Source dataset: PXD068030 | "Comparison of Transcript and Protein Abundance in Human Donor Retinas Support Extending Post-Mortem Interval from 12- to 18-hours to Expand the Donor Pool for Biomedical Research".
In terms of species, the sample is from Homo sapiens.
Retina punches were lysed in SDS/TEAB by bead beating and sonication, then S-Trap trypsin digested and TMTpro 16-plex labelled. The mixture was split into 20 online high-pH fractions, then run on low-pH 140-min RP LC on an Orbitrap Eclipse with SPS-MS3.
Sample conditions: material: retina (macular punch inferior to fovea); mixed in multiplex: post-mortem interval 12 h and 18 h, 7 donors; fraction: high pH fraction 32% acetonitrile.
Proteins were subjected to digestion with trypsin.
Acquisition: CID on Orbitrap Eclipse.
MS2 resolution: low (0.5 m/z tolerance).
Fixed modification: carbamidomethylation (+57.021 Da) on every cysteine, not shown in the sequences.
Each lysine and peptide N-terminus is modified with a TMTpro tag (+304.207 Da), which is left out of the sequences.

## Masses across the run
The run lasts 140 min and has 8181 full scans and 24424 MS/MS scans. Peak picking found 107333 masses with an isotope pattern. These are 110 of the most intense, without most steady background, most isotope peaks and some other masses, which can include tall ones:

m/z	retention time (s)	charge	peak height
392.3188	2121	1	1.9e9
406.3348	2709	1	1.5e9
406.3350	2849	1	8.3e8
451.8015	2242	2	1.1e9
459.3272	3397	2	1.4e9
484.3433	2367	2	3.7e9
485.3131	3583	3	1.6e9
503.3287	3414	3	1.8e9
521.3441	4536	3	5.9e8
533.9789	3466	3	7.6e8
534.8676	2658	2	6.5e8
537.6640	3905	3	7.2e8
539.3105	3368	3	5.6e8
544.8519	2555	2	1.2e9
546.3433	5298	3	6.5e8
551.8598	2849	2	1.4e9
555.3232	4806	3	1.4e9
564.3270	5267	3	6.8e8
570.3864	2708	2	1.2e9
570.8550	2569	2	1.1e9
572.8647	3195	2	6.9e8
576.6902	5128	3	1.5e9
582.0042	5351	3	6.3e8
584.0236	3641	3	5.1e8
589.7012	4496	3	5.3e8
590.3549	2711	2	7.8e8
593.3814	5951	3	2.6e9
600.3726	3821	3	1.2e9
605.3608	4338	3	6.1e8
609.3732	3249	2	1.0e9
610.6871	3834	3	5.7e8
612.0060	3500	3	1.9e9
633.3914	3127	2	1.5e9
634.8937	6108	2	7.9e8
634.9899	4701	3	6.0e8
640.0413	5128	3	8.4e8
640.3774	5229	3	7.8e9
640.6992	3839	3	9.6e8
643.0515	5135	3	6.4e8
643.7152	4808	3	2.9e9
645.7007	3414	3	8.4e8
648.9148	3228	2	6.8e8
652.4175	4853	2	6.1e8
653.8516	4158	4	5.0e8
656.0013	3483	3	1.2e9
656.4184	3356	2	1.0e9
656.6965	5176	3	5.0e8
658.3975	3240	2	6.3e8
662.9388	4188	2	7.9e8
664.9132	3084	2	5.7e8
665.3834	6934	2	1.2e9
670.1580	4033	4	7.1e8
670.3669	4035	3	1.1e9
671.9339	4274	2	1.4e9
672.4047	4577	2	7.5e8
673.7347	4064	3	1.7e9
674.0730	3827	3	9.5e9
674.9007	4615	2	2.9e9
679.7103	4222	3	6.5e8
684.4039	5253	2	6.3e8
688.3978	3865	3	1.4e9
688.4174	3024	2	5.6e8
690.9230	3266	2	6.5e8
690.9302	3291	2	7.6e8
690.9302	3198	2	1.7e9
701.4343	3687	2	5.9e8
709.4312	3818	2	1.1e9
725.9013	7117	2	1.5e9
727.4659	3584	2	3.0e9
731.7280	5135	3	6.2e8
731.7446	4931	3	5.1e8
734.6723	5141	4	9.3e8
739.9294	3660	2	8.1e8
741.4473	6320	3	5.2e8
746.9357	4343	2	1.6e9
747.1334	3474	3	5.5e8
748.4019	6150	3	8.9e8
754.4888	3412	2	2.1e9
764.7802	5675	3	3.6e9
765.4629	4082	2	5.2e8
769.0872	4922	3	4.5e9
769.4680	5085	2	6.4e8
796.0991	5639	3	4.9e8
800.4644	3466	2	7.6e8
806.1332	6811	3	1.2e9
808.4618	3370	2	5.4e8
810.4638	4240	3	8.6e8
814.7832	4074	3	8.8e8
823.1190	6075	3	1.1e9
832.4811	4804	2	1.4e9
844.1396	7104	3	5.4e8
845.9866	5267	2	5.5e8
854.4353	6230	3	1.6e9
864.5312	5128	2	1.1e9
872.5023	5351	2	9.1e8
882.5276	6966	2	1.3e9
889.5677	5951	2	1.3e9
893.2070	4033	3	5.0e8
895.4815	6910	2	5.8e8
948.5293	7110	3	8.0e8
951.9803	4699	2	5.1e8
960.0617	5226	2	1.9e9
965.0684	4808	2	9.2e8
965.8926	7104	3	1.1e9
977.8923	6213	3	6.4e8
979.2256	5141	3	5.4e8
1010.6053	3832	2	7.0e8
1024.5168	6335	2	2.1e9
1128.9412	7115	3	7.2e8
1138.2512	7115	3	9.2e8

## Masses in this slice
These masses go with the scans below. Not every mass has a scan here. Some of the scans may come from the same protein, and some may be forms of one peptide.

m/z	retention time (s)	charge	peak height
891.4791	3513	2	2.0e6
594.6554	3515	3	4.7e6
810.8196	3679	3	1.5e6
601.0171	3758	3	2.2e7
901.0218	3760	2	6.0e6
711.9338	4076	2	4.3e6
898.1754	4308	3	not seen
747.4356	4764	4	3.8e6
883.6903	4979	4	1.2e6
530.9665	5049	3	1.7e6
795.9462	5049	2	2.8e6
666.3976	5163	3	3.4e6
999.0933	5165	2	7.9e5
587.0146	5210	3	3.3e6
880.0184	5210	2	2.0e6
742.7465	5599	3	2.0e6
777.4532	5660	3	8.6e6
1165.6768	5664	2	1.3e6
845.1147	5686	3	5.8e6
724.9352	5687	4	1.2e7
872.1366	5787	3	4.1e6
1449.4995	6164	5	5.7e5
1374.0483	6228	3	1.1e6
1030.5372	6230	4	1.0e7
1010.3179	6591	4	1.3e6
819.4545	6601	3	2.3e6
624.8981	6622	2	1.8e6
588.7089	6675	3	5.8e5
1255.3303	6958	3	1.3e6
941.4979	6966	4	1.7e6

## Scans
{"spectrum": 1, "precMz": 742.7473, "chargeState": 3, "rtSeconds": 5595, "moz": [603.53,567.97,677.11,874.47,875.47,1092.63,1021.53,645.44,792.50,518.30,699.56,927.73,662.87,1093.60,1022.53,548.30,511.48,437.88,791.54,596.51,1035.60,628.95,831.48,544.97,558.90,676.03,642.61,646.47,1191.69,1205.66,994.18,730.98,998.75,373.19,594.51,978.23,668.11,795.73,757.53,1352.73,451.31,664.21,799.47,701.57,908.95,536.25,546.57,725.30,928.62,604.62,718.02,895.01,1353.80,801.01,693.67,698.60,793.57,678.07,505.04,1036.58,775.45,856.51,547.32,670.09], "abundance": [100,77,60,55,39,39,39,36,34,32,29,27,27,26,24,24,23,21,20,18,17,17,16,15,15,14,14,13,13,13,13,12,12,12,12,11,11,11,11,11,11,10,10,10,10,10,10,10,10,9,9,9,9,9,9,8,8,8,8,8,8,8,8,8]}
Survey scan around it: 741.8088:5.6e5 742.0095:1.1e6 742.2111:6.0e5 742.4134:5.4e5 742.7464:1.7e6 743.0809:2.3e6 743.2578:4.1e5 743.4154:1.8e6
Peaks accounted for: y3 +TPR = 373.19; y4 +Y = 536.25; y5 +Q = 664.21; y7 +PL = 874.47; y7(2+) = 437.88; y8 +F = 1021.53; y8(2+) = 511.48; y9 +A = 1092.63; y10 +V = 1191.69; y10(2+) = 596.51; y12(2+) +N[Deamidated]Q = 718.02; y13(2+) +F = 791.54; b4 = 645.44; b5 +F = 792.50; b7 +N[Deamidated]Q = 1035.60; b8(2+) +V = 567.97; b9 +A = 1205.66; b9(2+) = 603.53; b10 +F = 1352.73; b10(2+) = 677.11; b14(2+) = 927.73; b15(2+) +T = 978.23; y7-H2O = 856.51; b5-NH3 = 775.45; b8-H2O(2+) = 558.90; b9-H2O(2+) = 594.51; b10-H2O(2+) = 668.11; a3 or y4-H2O = 518.30; b4 M+1 = 646.47; b5 M+1 = 793.57; y7 M+1 = 875.47; y8 M+1 = 1022.53; b7 M+1 = 1036.58; y9 M+1 = 1093.60; b10 M+1 = 1353.80
Candidate: LGAVFN[Deamidated]QVAFPLQYTPR - 0.65; LGAVFNQ[Deamidated]VAFPLQYTPR - 0.30
The doubt is over which residue is modified.

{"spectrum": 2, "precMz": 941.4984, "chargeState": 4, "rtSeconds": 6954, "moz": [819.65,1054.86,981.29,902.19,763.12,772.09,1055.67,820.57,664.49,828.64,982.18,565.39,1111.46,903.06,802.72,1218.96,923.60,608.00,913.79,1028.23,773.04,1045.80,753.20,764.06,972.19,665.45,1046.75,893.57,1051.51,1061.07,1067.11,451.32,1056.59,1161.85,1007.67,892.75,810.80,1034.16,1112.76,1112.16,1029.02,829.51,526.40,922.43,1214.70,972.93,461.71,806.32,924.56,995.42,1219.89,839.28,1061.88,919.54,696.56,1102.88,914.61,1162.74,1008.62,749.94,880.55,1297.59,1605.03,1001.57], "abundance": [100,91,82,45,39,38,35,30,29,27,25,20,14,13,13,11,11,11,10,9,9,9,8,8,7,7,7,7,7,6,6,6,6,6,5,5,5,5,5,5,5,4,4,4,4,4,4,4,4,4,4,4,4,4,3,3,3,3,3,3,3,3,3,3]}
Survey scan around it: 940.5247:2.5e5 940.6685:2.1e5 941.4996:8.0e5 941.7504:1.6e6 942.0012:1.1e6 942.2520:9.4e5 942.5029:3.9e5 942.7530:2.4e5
Peaks accounted for: y1 +K = 451.32; y2 +N = 565.39; y3 +V = 664.49; y5 +EV = 892.75; y6 +D = 1007.67; y15(2+) = 981.29; y16(2+) +F = 1054.86; y17(2+) +L = 1111.46; y18(2+) +T = 1161.85; y19(2+) +N = 1218.96; b6 = 922.43; b7 +E = 1051.51; b8 +Y = 1214.70; b8(2+) = 608.00; b11(2+) +INT = 772.09; b12(2+) +L = 828.64; b13(2+) +F = 902.19; y14-H2O(2+) = 923.60; y16-H2O(2+) = 1045.80; y3 M+1 = 665.45; y6 M+1 = 1008.62
Candidate: ADFNAVEYINTLFPTEQSLANIDEVVNK - 0.99

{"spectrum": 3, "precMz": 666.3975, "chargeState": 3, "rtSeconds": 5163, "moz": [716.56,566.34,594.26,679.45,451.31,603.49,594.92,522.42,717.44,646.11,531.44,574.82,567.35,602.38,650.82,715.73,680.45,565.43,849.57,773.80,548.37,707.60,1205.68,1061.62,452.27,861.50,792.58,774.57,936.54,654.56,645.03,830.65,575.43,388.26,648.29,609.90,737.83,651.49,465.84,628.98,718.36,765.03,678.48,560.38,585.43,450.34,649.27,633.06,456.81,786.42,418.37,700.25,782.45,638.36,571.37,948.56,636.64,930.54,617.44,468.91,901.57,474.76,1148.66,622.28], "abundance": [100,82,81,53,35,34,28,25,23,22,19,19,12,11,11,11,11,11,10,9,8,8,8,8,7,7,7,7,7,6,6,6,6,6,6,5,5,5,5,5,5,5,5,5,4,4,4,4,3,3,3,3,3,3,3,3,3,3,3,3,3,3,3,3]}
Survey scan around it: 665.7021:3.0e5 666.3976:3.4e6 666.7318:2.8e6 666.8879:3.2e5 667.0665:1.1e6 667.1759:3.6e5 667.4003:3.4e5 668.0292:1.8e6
Peaks accounted for: y1 +K = 451.31; y2 +D = 566.34; y3 +L = 679.45; y4 +I = 792.58; y5 +G = 849.57; y6 +S = 936.54; b1 +I = 418.37; b6 = 861.50; b7 +S = 948.56; b7(2+) = 474.76; b8 +L = 1061.62; b8(2+) = 531.44; b9 +S = 1148.66; b9(2+) = 574.82; b10 +G = 1205.68; b10(2+) = 603.49; b12(2+) +IL = 716.56; b13(2+) +D = 773.80; y2-H2O = 548.37; b7-H2O = 930.54; b8-H2O(2+) = 522.42; b10-H2O(2+) = 594.26; b11-H2O(2+) = 650.82; y1 M+1 = 452.27; y2 M+1 = 567.35; y3 M+1 = 680.45
Candidate: IDLAGSSLSGILDK - 0.99

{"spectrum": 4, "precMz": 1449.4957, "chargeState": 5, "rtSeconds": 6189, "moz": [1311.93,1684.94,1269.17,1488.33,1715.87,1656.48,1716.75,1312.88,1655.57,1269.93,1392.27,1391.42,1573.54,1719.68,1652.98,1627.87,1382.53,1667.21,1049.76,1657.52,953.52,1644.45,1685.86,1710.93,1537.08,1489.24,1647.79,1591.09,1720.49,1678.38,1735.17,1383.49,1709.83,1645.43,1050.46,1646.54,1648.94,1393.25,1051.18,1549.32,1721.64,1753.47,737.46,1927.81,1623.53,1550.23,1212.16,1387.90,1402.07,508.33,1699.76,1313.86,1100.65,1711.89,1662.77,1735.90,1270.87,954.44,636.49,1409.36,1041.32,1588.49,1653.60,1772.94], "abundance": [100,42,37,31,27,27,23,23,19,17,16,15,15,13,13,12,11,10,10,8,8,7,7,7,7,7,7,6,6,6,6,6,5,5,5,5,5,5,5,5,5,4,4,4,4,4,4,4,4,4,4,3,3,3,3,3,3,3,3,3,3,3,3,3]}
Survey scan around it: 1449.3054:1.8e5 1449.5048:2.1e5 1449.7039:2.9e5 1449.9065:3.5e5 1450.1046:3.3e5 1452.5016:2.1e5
Peaks accounted for: none
Candidate: unassigned

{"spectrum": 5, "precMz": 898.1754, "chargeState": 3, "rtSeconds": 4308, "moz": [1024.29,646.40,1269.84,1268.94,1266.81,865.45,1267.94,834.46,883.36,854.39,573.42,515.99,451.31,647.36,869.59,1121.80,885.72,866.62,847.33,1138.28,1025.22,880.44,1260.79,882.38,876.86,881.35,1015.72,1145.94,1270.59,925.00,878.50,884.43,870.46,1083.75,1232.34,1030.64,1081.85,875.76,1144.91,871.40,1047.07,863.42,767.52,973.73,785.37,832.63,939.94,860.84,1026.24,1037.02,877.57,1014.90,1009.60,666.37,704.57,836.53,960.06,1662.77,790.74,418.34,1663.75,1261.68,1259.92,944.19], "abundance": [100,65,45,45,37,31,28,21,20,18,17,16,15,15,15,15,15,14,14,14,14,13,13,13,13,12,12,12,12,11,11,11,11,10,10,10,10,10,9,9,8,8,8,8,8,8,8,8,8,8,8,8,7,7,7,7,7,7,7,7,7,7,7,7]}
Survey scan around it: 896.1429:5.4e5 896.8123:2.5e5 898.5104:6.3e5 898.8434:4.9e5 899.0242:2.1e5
Peaks accounted for: y1 +K = 451.31; y3 +FK = 1030.64; y4 +D = 1145.94; y4(2+) = 573.42; y5 +D = 1260.79; y6(2+) +F = 704.57; y8(2+) +QQ = 832.63; y10(2+) +NT = 939.94; y12(2+) +PA = 1024.29; y13(2+) +D = 1081.85; y14(2+) +L = 1138.28; b1 +L = 418.34; b3 +LD = 646.40; b12 = 1662.77; b14(2+) +FK = 1121.80; y2-H2O = 865.45; y9(2+) or y2 = 883.36; b3 M+1 = 647.36; y2-H2O M+1 = 866.62; y5 M+1 = 1261.68
Candidate: LLDPANTQQFDDFKK - 0.99

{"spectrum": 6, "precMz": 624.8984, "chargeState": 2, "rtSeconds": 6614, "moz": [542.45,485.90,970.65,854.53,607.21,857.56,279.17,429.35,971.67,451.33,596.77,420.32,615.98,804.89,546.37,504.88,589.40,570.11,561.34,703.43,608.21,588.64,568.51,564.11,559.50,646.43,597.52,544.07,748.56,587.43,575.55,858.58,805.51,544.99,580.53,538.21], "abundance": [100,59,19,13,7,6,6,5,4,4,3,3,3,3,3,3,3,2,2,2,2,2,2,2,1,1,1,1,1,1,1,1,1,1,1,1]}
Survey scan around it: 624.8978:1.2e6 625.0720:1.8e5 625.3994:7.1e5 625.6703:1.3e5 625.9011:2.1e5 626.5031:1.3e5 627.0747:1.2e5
Peaks accounted for: y2 +LF = 279.17; y6 = 703.43; b2 +QL = 546.37; b5 +PTL = 857.56; b6 +I = 970.65; precursor-H2O(2+) = 615.98; b5 M+1 = 858.58; b6 M+1 = 971.67
Candidate: QLPTLILF - 0.70; none of these - 0.30

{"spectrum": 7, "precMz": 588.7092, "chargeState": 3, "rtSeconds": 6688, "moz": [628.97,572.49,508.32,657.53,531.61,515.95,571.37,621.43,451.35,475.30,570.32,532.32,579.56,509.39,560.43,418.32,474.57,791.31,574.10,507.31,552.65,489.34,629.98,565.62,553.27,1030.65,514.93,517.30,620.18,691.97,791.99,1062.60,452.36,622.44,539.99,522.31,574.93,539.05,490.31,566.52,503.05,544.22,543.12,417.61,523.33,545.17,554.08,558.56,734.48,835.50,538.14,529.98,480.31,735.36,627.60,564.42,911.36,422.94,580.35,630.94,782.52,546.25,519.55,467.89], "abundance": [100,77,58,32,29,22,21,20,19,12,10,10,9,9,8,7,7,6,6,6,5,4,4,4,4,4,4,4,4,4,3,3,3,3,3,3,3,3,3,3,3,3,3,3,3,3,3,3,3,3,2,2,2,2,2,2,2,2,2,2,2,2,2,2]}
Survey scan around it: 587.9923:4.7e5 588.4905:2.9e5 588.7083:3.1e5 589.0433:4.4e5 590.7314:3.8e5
Peaks accounted for: y1 +K = 451.35; y2 +G = 508.32; y3 +I = 621.43; y4 +I = 734.48; b1 +L = 418.32; b6(2+) = 480.31; b7 +A = 1030.65; b7(2+) = 515.95; b8(2+) +I = 572.49; b9(2+) +I = 628.97; b10(2+) +G = 657.53; y1 M+1 = 452.36; y2 M+1 = 509.39; y3 M+1 = 622.44
Candidate: LLAELDAIIGK - 0.99

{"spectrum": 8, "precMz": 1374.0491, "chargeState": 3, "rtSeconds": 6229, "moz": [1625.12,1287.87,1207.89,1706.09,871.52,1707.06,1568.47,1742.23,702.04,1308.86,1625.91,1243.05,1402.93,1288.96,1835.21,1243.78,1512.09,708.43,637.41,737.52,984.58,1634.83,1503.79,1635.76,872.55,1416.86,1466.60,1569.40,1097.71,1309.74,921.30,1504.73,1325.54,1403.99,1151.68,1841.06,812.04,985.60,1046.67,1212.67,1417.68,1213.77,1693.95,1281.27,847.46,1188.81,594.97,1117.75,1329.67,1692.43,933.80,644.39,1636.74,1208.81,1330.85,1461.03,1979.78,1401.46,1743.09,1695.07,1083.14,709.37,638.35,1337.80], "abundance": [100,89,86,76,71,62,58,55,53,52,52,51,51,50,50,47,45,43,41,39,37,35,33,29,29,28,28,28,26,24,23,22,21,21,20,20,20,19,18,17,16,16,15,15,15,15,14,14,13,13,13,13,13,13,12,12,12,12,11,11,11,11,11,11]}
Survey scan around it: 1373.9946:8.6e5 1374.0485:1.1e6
Peaks accounted for: y3 +GEK = 637.41; y4 +A = 708.43; y5 +Y = 871.52; y6 +I = 984.58; y7 +I = 1097.71; y8 +D = 1212.67; y10 +MC = 1503.79; y11 +M = 1634.83; y16(2+) = 1083.14; y23(2+) = 1416.86; y24(2+) +V = 1466.60; b1 +K = 737.52; b3 +PV = 933.80; b4 +I = 1046.67; b5 +A = 1117.75; b6 +A = 1188.81; b6(2+) = 594.97; b7 +V = 1287.87; b7(2+) = 644.39; b8 +N[Deamidated] = 1402.93; b8(2+) = 702.04; b10(2+) +GY = 812.04; b11 +A = 1693.95; b11(2+) = 847.46; b12 +F = 1841.06; b12(2+) = 921.30; b18(2+) = 1207.89; b19(2+) +A = 1243.05; b20(2+) +M = 1308.86; b23(2+) +MCD = 1512.09; b24(2+) +I = 1568.47; b25(2+) +I = 1625.12; b27(2+) +YA = 1742.23; b29(2+) +GE = 1835.21; b26(2+) or y12 = 1706.09; y3 M+1 = 638.35; y4 M+1 = 709.37; y5 M+1 = 872.55; y6 M+1 = 985.60; b7 M+1 = 1288.96; b8 M+1 = 1403.99; y10 M+1 = 1504.73; y11 M+1 = 1635.76; b11 M+1 = 1695.07
Candidate: KPVIAAVN[Deamidated]GYAFGGGCELAMMCDIIYAGEK as its M+1 isotope - 0.90

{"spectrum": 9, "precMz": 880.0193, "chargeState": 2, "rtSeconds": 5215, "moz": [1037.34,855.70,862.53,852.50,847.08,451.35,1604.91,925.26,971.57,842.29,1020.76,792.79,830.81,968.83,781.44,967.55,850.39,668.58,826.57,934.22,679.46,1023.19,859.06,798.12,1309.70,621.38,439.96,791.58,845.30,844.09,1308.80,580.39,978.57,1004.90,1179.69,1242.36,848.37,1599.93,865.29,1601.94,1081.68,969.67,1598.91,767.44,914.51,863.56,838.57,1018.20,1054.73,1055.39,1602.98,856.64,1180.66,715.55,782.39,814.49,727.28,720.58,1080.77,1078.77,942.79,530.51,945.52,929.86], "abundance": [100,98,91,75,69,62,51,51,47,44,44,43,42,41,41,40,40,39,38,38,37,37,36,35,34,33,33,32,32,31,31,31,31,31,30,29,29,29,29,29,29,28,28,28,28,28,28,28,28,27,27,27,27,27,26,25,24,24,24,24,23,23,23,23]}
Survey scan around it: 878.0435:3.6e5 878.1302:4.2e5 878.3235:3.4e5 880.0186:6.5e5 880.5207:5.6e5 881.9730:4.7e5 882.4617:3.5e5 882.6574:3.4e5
Peaks accounted for: y1 +K = 451.35; y2 +E = 580.39; y3 +V = 679.46; y5 +WI = 978.57; b4 = 781.44; b5 +W = 967.55; b6 +I = 1080.77; b7 +V = 1179.69; b8 +E = 1308.80; b4 M+1 = 782.39; b7 M+1 = 1180.66
Candidate: FSELWIVEK - 0.90

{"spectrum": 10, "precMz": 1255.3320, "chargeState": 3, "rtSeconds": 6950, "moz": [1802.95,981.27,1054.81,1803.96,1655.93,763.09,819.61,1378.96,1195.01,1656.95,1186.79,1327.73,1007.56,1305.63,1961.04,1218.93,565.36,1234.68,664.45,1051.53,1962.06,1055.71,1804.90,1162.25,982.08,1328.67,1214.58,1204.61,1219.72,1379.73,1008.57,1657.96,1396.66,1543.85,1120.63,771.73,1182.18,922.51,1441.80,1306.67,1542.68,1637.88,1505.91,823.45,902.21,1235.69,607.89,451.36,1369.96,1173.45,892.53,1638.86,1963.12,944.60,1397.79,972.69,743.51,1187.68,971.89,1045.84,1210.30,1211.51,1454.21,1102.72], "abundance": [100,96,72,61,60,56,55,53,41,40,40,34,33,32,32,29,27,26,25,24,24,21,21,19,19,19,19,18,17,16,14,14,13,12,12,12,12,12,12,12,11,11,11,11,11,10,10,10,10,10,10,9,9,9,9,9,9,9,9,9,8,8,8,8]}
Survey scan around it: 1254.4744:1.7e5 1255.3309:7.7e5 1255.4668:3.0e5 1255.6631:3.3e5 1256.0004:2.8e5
Peaks accounted for: y1 +K = 451.36; y2 +N = 565.36; y3 +V = 664.45; y5 +EV = 892.53; y6 +D = 1007.56; y7 +I = 1120.63; y8 +N = 1234.68; y9 +A = 1305.63; y11 +SL = 1505.91; y15 = 1961.04; y15(2+) = 981.27; y16(2+) +F = 1054.81; y19(2+) +NTL = 1218.93; b5 = 823.45; b6 +V = 922.51; b7 +E = 1051.53; b8 +Y = 1214.58; b8(2+) = 607.89; b9 +I = 1327.73; b10 +N = 1441.80; b11 +T = 1542.68; b12 +L = 1655.93; b13 +F = 1802.95; b13(2+) = 902.21; b18(2+) = 1173.45; b22(2+) = 1378.96; b12-H2O = 1637.88; b22-H2O(2+) = 1369.96; y6 M+1 = 1008.57; y8 M+1 = 1235.69; y9 M+1 = 1306.67; b9 M+1 = 1328.67; b11 M+1 = 1543.85; b13 M+1 = 1803.96; y15 M+1 = 1962.06
Candidate: ADFNAVEYINTLFPTEQSLANIDEVVNK as its M+1 isotope - 0.99

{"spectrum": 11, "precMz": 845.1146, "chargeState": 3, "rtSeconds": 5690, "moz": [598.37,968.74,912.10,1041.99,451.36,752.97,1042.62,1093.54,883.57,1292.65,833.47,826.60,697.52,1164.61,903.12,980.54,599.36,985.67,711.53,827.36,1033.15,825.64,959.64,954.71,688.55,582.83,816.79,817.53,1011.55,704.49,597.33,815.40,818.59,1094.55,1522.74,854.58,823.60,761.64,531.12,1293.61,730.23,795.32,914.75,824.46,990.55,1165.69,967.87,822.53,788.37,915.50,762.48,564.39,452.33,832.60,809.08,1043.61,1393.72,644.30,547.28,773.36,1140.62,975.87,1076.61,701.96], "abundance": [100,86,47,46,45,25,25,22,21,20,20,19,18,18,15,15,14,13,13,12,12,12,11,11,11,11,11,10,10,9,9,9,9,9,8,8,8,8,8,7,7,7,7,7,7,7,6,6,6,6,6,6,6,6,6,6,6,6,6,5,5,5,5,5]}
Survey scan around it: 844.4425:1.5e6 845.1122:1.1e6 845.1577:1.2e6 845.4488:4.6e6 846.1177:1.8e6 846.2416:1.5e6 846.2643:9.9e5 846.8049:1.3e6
Peaks accounted for: y1 +K = 451.36; y2 +F = 598.37; y3 +I = 711.53; y4 +D = 826.60; y5 +G = 883.57; y6 +Q = 1011.55; y7 +E = 1140.62; b4 = 833.47; b5 +F = 980.54; b6 +L = 1093.54; b7 +A = 1164.61; b7(2+) = 582.83; b8 +Q = 1292.65; b9 +T = 1393.72; b9(2+) = 697.52; b10 +E = 1522.74; b12(2+) +QG = 854.58; b13(2+) +D = 912.10; b14(2+) +I = 968.74; b15(2+) +F = 1041.99; b4-H2O = 815.40; b9-H2O(2+) = 688.55; b10-H2O(2+) = 752.97; b13-H2O(2+) = 903.12; b14-H2O(2+) = 959.64; b15-H2O(2+) = 1033.15; y1 M+1 = 452.33; y2 M+1 = 599.36; b6 M+1 = 1094.55; b7 M+1 = 1165.69; b8 M+1 = 1293.61
Candidate: SM[Oxidation]FFFLAQTEQGDIFK - 0.99

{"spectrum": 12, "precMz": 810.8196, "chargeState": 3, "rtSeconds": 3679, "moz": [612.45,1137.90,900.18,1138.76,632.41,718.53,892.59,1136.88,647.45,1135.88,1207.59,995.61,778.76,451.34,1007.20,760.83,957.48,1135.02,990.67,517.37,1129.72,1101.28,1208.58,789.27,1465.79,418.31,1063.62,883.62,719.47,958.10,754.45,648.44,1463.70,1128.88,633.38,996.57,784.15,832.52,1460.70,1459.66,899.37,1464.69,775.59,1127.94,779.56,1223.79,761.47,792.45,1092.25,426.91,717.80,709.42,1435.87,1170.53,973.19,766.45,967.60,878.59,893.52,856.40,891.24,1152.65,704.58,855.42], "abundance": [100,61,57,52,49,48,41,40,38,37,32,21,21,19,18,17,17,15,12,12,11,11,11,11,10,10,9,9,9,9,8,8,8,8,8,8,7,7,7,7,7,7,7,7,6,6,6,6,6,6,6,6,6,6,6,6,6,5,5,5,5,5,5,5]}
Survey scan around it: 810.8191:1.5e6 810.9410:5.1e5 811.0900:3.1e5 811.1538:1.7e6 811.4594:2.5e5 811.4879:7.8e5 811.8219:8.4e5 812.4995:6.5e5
Peaks accounted for: y1 +K = 451.34; y3 +PV = 647.45; y6 +GSK = 1223.79; y6(2+) = 612.45; y8 +PD = 1435.87; y8(2+) = 718.53; y11(2+) +SLY = 900.18; y12(2+) +N[Deamidated] = 957.48; y13(2+) +V = 1007.20; b1 +L = 418.31; b2 +V = 517.37; b3 +N[Deamidated] = 632.41; b5 +SL = 832.52; b6 +Y = 995.61; b8 +PD = 1207.59; b11(2+) +GSK = 892.59; b13(2+) +PV = 990.67; y8-H2O(2+) = 709.42; b11-H2O(2+) = 883.62; a6 = 967.60; b3 M+1 = 633.38; y3 M+1 = 648.44; b6 M+1 = 996.57; b8 M+1 = 1208.58
Candidate: LVN[Deamidated]SLYPDGSKPVK - 0.99

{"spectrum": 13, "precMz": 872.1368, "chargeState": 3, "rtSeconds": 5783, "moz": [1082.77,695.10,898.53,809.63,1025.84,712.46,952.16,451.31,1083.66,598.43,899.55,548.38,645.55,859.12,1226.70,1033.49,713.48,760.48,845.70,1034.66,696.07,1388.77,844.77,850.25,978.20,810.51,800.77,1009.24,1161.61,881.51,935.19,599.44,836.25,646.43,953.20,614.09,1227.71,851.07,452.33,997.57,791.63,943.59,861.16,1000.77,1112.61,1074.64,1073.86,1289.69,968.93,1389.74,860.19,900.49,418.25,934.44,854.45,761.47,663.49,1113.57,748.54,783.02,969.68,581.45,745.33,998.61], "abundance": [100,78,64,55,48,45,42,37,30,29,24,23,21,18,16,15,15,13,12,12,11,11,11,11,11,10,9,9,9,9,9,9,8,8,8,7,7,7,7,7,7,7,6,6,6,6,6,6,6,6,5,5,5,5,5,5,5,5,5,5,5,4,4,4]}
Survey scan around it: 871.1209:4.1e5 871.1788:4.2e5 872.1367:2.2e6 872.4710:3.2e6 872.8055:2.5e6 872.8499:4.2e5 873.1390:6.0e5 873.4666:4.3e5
Peaks accounted for: y1 +K = 451.31; y2 +F = 598.43; y3 +N = 712.46; y4 +W = 898.53; y5 +V = 997.57; y6 +D = 1112.61; y7 +N = 1226.70; y8(2+) +V = 663.49; y10(2+) +QQ = 791.63; b1 +L = 418.25; b4 +DLN = 760.48; b6 +LC = 1033.49; b7 +Q = 1161.61; b8 +Q = 1289.69; b8(2+) = 645.55; b9 +V = 1388.77; b9(2+) = 695.10; b11(2+) +ND = 809.63; b12(2+) +V = 859.12; b13(2+) +W = 952.16; b14(2+) +N = 1009.24; b15(2+) +F = 1082.77; y4-NH3 = 881.51; b12-H2O(2+) = 850.25; y1 M+1 = 452.33; y2 M+1 = 599.44; y3 M+1 = 713.48; b4 M+1 = 761.47; y4 M+1 = 899.55; y5 M+1 = 998.61; b6 M+1 = 1034.66; y6 M+1 = 1113.57; y7 M+1 = 1227.71; b9 M+1 = 1389.74
Candidate: LDLNLCQQVNDVWNFK - 0.99

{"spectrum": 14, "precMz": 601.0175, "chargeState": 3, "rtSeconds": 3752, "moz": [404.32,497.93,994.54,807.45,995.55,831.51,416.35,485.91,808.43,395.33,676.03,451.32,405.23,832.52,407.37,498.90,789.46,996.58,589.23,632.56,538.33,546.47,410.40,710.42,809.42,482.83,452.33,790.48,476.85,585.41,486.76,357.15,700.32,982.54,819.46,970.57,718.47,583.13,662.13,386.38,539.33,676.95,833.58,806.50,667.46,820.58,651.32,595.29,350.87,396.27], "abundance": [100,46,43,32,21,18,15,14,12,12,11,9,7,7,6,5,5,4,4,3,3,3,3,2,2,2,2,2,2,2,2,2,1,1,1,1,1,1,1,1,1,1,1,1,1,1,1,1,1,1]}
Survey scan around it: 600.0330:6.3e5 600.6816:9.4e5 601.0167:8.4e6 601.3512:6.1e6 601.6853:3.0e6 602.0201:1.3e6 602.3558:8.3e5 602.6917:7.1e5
Relative to scan 12, the neutral mass is about 629.41 Da lighter. Recurring here: that scan's y1. Shifted by that mass, divided by the ion's charge: scan 12's b13(2+) to 676.03 (b10(2+) here), y8(2+) to 404.32 (y5(2+) here).
Peaks accounted for: y1 +K = 451.32; y2 +S = 538.33; y4 +DG = 710.42; y5 +P = 807.45; y5(2+) = 404.32; y6(2+) +Y = 485.91; b5 = 831.51; b5(2+) = 416.35; b6 +Y = 994.54; b6(2+) = 497.93; b7(2+) +P = 546.47; b9(2+) +DG = 632.56; b10(2+) +S = 676.03; y5-H2O = 789.46; y5-H2O(2+) = 395.33; b5-H2O(2+) = 407.37; y1 M+1 = 452.33; y2 M+1 = 539.33; y5-H2O M+1 = 790.48; y5 M+1 = 808.43; b5 M+1 = 832.52; b6 M+1 = 995.55
Candidate: LVNSLYPDGSK - 0.99

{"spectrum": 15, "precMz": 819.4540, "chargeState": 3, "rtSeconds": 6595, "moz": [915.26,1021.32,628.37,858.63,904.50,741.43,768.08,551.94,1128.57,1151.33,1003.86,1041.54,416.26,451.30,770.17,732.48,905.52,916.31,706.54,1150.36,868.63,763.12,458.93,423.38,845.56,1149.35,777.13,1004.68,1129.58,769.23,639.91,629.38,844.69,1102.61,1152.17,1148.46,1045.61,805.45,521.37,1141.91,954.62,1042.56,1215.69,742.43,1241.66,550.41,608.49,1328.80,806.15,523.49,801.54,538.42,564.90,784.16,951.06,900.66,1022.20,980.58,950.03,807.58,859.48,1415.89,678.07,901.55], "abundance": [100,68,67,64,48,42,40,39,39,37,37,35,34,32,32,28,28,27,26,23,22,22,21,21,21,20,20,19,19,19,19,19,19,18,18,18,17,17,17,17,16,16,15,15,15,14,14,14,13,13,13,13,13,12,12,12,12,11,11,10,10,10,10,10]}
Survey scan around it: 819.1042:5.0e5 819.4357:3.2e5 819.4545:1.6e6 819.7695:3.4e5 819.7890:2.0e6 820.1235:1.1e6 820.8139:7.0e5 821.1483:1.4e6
Peaks accounted for: y3 +LQR = 416.26; y5 +PD = 628.37; y6 +L = 741.43; y7 +Y = 904.50; y8 +H = 1041.54; y8(2+) = 521.37; y9 +S = 1128.57; y9(2+) = 564.90; y10 +L = 1241.66; y11(2+) +L = 678.07; y12(2+) +G = 706.54; b4 = 732.48; b5 +L = 845.56; b7 +AE = 1045.61; b8 +G = 1102.61; b8(2+) = 551.94; b9 +L = 1215.69; b9(2+) = 608.49; b10 +L = 1328.80; b11 +S = 1415.89; b12(2+) +H = 777.13; b13(2+) +Y = 858.63; b14(2+) +L = 915.26; b16(2+) +PD = 1021.32; b18(2+) +LQ = 1141.91; b12-H2O(2+) = 768.08; b15-H2O(2+) = 954.62; y5 M+1 = 629.38; y6 M+1 = 742.43; y7 M+1 = 905.52; y8 M+1 = 1042.56; y9 M+1 = 1129.58
Candidate: AVEQLAEGLLSHYLPDLQR - 0.99

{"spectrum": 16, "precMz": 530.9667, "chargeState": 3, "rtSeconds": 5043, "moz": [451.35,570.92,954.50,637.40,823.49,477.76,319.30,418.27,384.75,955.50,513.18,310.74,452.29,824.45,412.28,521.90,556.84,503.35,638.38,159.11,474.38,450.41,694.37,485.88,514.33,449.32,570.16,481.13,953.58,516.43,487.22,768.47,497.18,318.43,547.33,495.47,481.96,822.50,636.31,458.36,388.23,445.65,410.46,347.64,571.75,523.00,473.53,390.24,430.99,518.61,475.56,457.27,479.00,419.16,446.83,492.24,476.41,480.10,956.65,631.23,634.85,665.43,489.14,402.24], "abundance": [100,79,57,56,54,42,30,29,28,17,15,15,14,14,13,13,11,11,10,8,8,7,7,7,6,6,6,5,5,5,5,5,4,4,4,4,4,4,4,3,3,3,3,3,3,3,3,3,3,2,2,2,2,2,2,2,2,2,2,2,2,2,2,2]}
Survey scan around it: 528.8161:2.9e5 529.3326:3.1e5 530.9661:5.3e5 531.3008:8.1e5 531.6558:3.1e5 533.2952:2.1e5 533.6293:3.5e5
Peaks accounted for: y1 +K = 451.35; y2 +W = 637.40; y2(2+) = 319.30; y3 +M = 768.47; y3(2+) = 384.75; y4(2+) +E = 449.32; b2 +EL = 547.33; b3 +F = 694.37; b4 +E = 823.49; b4(2+) = 412.28; b5 +M = 954.50; b5(2+) = 477.76; b6(2+) +W = 570.92; immonium W = 159.11; y1 M+1 = 452.29; y2 M+1 = 638.38; b4 M+1 = 824.45; b5 M+1 = 955.50
Candidate: ELFEMWK - 0.98

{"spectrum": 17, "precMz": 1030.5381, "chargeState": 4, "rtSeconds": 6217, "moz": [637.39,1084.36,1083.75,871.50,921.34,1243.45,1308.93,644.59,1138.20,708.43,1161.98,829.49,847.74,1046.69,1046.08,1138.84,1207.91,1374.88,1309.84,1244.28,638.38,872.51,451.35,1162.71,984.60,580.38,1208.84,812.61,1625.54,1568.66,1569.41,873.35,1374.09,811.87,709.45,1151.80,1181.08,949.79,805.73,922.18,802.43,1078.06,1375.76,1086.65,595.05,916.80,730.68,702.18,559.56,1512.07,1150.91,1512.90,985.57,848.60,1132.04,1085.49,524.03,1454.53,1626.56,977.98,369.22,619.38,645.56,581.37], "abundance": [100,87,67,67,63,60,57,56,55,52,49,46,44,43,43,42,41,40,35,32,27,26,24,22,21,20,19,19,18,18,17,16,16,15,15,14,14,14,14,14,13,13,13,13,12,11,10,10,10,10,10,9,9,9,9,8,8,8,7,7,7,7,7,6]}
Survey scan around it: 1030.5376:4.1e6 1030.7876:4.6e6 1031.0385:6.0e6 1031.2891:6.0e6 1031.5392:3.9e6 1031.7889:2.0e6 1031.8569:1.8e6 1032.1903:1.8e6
Peaks accounted for: y1 +K = 451.35; y2 +E = 580.38; y3 +G = 637.39; y4 +A = 708.43; y5 +Y = 871.50; y6 +I = 984.60; b1(2+) +K = 369.22; b4 +PVI = 1046.69; b4(2+) = 524.03; b5(2+) +A = 559.56; b6(2+) +A = 595.05; b7(2+) +V = 644.59; b8(2+) +N[Deamidated] = 702.18; b9(2+) +G = 730.68; b10(2+) +Y = 811.87; b11(2+) +A = 847.74; b12(2+) +F = 921.34; b13(2+) +G = 949.79; b14(2+) +G = 977.98; b16(2+) +GC = 1086.65; b18(2+) +EL = 1207.91; b19(2+) +A = 1243.45; b20(2+) +M = 1308.93; b21(2+) +M = 1374.09; b22(2+) +C = 1454.53; b23(2+) +D = 1512.07; b24(2+) +I = 1568.66; y3-H2O = 619.38; b16-NH3(2+) or b16-H2O(2+) = 1078.06; y2 M+1 = 581.37; y3 M+1 = 638.38; y4 M+1 = 709.45; y5 M+1 = 872.51; y6 M+1 = 985.57
Candidate: KPVIAAVN[Deamidated]GYAFGGGCELAMMCDIIYAGEK - 0.90

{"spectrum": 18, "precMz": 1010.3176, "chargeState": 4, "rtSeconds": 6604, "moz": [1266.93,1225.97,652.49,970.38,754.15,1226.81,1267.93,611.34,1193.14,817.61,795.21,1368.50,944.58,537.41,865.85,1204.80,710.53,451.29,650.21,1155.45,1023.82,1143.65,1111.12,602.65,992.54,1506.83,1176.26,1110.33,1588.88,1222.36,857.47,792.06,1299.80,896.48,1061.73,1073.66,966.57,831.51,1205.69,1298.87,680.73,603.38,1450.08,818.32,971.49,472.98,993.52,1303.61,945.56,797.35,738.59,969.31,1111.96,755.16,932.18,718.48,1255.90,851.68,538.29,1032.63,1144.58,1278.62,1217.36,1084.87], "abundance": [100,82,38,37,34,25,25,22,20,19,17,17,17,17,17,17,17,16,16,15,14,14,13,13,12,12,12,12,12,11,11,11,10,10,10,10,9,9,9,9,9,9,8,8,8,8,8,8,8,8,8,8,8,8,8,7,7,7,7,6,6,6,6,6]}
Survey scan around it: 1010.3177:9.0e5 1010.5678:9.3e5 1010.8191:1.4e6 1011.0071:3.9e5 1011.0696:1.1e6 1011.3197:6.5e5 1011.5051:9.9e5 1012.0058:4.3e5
Peaks accounted for: y1 +K = 451.29; y2 +C = 611.34; y3 +V = 710.53; y4 +F = 857.47; y5 +L = 970.38; y10 = 1506.83; y10(2+) = 754.15; y16(2+) = 1225.97; y16(3+) = 817.61; y19(2+) +GDL = 1368.50; b4 = 718.48; b5 +L = 831.51; b6 +L = 944.58; b6(2+) = 472.98; b7 +E = 1073.66; b8 +M = 1204.80; b9 +V = 1303.61; b9(2+) = 652.49; b11(2+) +GD = 738.59; b12 +L = 1588.88; b18(2+) = 1266.93; b6 M+1 = 945.56; y5 M+1 = 971.49; b8 M+1 = 1205.69
Candidate: TQAILLEMVGDLPDADIKPPENVLFVCK - 0.90

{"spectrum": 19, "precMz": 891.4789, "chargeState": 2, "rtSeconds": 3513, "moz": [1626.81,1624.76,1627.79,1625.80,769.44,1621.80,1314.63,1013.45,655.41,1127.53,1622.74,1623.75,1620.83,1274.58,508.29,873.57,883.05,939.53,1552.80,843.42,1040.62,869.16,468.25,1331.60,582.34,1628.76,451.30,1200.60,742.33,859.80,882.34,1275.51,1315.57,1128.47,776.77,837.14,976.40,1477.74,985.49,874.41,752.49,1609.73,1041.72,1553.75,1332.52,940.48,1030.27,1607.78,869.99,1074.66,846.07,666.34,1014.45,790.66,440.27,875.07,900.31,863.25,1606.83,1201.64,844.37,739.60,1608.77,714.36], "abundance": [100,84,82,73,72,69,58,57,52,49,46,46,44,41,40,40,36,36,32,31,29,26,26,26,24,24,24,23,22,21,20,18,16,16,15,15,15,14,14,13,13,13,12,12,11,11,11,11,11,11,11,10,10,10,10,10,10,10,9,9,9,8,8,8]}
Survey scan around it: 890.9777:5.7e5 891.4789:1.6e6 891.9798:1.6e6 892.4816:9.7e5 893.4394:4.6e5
Peaks accounted for: y1 +K = 451.30; y2 +G = 508.29; y3 +F = 655.41; y4 +N = 769.44; y6 +GL = 939.53; y7 +T = 1040.62; y8 +C = 1200.60; y9 +N = 1314.63; b1 +Y = 468.25; b2 +N = 582.34; b3 +C = 742.33; b4 +T = 843.42; b5 +G = 900.31; b6 +L = 1013.45; b7 +N = 1127.53; b8 +F = 1274.58; b9 +G = 1331.60; y4-NH3 = 752.49; a1 = 440.27; a3 = 714.36; a6 = 985.49; b4 M+1 = 844.37; y6 M+1 = 940.48; b6 M+1 = 1014.45; y7 M+1 = 1041.72; b7 M+1 = 1128.47; y8 M+1 = 1201.64; b8 M+1 = 1275.51; y9 M+1 = 1315.57; b9 M+1 = 1332.52
Candidate: YNCTGLNFGK - 0.99

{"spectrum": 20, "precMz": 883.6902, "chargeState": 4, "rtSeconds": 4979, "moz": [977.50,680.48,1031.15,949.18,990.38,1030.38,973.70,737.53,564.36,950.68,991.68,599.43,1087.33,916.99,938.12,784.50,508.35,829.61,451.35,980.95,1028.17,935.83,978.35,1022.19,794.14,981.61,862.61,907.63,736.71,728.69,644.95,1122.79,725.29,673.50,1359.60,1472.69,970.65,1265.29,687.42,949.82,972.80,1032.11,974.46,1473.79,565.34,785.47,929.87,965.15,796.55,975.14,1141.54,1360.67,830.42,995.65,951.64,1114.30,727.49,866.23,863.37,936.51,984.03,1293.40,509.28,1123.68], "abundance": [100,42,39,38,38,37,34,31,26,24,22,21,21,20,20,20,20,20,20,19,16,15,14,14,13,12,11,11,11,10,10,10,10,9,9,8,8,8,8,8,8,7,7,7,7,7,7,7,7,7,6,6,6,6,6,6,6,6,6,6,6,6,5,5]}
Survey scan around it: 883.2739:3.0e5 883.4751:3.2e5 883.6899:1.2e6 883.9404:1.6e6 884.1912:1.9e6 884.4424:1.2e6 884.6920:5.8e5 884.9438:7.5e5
Peaks accounted for: y1 +K = 451.35; y2 +L = 564.36; y3 +Y = 727.49; y4 +G = 784.50; y9(2+) = 673.50; y11(2+) +LQ = 794.14; y12(2+) +A = 829.61; y14(2+) +NQ = 950.68; y16(2+) +IC = 1087.33; y16(3+) = 725.29; y17(2+) +A = 1122.79; b4 = 737.53; b6 +DE = 981.61; b7 +C = 1141.54; b8(2+) +F = 644.95; b9 +A = 1359.60; b9(2+) = 680.48; b10 +I = 1472.69; b13(2+) +CNQ = 938.12; b14(2+) +A = 973.70; b20(2+) = 1293.40; y15(2+) or b15(2+) = 1030.38; y4 M+1 = 785.47; b9 M+1 = 1360.67
Candidate: LFATDECFAICNQALQM[Oxidation]HGGYGYLK - 0.99

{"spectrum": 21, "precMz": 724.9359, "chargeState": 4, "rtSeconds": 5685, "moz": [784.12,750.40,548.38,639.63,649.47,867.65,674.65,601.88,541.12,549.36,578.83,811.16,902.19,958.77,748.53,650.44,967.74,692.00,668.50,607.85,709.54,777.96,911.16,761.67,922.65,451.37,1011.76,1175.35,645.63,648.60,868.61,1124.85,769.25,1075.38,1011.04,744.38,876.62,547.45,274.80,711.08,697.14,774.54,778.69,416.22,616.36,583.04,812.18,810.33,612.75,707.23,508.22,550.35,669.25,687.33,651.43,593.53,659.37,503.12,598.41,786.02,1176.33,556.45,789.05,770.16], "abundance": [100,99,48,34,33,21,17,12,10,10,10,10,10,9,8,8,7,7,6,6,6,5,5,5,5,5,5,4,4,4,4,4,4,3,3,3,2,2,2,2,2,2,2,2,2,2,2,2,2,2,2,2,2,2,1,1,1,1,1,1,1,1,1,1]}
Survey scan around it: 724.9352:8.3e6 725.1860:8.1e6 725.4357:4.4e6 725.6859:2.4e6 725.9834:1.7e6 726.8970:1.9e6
Peaks accounted for: y1 +K = 451.37; y2 +P = 548.38; y2(2+) = 274.80; y3 +T = 649.47; y4 +V = 748.53; y5 +Q = 876.62; b3 +AKN = 922.65; b7(2+) = 697.14; b8(2+) +E = 761.67; b9(2+) +V = 811.16; b11(2+) +IS = 911.16; b12(2+) +L = 967.74; b13(2+) +S = 1011.04; b14(2+) +Q = 1075.38; b15(2+) +V = 1124.85; b16(2+) +T = 1175.35; b11-H2O(2+) = 902.19; b12-H2O(2+) = 958.77; y2 M+1 = 549.36; y3 M+1 = 650.44
Candidate: AKNEILDEVISLSQVTPK - 0.99

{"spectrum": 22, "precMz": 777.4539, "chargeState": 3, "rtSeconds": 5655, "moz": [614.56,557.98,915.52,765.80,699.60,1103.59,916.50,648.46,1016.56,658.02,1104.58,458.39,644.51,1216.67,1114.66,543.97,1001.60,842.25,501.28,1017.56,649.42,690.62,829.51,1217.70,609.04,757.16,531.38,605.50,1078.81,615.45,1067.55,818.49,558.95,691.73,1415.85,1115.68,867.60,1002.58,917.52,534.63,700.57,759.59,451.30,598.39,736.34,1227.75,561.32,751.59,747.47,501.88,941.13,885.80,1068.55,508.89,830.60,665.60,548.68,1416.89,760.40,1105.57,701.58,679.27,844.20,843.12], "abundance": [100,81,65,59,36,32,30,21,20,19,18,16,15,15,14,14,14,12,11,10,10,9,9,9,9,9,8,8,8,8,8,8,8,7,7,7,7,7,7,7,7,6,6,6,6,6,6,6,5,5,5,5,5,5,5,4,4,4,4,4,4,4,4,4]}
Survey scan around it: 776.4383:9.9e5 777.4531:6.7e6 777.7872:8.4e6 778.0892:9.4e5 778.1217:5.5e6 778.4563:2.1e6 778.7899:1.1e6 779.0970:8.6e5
Peaks accounted for: y4 = 561.32; y5 +S = 648.46; y6 +V = 747.47; y7 +A = 818.49; y8 +P = 915.52; y8(2+) = 458.39; y9 +T = 1016.56; y9(2+) = 508.89; y10 +S = 1103.59; y11 +L = 1216.67; y11(2+) = 609.04; y12(2+) +I = 665.60; y14(2+) +N[Deamidated]G = 751.59; y16(2+) +GQ = 844.20; b2 +LI = 531.38; b3 +I = 644.51; b5 +GQ = 829.51; b7 +N[Deamidated]G = 1001.60; b7(2+) = 501.28; b8 +I = 1114.66; b8(2+) = 557.98; b9 +L = 1227.75; b9(2+) = 614.56; b10(2+) +S = 658.02; b11 +T = 1415.85; b12(2+) +P = 757.16; b14(2+) +AV = 842.25; b18(2+) = 1078.81; b9-H2O(2+) = 605.50; b11-H2O(2+) = 699.60; y5 M+1 = 649.42; b5 M+1 = 830.60; y8 M+1 = 916.50; b7 M+1 = 1002.58; y9 M+1 = 1017.56; y10 M+1 = 1104.58; b8 M+1 = 1115.68; y11 M+1 = 1217.70; b11 M+1 = 1416.89
Candidate: LIIGQN[Deamidated]GILSTPAVSCIIR - 0.90

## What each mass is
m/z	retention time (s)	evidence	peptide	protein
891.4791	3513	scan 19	YNCTGLNFGK	TMX2
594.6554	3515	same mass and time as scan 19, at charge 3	YNCTGLNFGK	TMX2
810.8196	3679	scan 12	LVN[Deamidated]SLYPDGSKPVK	TAGLN
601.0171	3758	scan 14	LVNSLYPDGSK	TAGLN
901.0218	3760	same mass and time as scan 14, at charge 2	LVNSLYPDGSK	TAGLN
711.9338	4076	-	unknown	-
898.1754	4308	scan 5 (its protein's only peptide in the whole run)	LLDPANTQQFDDFKK	WDR59 (rests on one peptide)
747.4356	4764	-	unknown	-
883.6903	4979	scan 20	LFATDECFAICNQALQM[Oxidation]HGGYGYLK	ACAD8
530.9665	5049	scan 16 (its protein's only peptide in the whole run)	ELFEMWK	MRPL44 (rests on one peptide)
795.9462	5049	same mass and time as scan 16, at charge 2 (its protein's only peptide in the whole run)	ELFEMWK	MRPL44 (rests on one peptide)
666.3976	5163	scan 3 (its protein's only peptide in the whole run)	IDLAGSSLSGILDK	SH3KBP1 (rests on one peptide)
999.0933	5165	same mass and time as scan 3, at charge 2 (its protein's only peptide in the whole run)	IDLAGSSLSGILDK	SH3KBP1 (rests on one peptide)
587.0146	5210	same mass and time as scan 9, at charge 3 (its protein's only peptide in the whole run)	FSELWIVEK	RIGI (rests on one peptide)
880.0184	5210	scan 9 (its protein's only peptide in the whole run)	FSELWIVEK	RIGI (rests on one peptide)
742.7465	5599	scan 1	LGAVFN[Deamidated]QVAFPLQYTPR (site uncertain)	SF3B3
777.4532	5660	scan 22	LIIGQN[Deamidated]GILSTPAVSCIIR	PGM5
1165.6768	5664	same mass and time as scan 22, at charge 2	LIIGQN[Deamidated]GILSTPAVSCIIR	PGM5
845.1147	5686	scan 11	SM[Oxidation]FFFLAQTEQGDIFK	SF3B3
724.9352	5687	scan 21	AKNEILDEVISLSQVTPK	OPA1
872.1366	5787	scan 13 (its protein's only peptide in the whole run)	LDLNLCQQVNDVWNFK	UPB1 (rests on one peptide)
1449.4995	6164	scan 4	unknown	-
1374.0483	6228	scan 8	KPVIAAVN[Deamidated]GYAFGGGCELAMMCDIIYAGEK as its M+1 isotope	ECHS1
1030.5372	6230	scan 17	KPVIAAVN[Deamidated]GYAFGGGCELAMMCDIIYAGEK	ECHS1
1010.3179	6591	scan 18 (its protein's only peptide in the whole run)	TQAILLEMVGDLPDADIKPPENVLFVCK	PPIL4 (rests on one peptide)
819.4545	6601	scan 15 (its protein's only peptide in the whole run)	AVEQLAEGLLSHYLPDLQR	BLOC1S6 (rests on one peptide)
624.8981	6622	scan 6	QLPTLILF (uncertain)	TMX2, if the peptide is right
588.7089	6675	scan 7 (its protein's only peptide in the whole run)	LLAELDAIIGK	MORC3 (rests on one peptide)
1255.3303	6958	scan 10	ADFNAVEYINTLFPTEQSLANIDEVVNK as its M+1 isotope	VPS53
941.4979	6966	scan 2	ADFNAVEYINTLFPTEQSLANIDEVVNK	VPS53

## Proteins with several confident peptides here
- Scans 1 and 11: 2 peptides of Splicing factor 3B subunit 3 (SF3B3, Q15393). These scans cover residues 297-312 and 770-786 of its 1217 residues.
- Scans 12 and 14: 2 peptides of Transgelin (TAGLN, Q01995). These scans cover residues 65-78 of its 201 residues.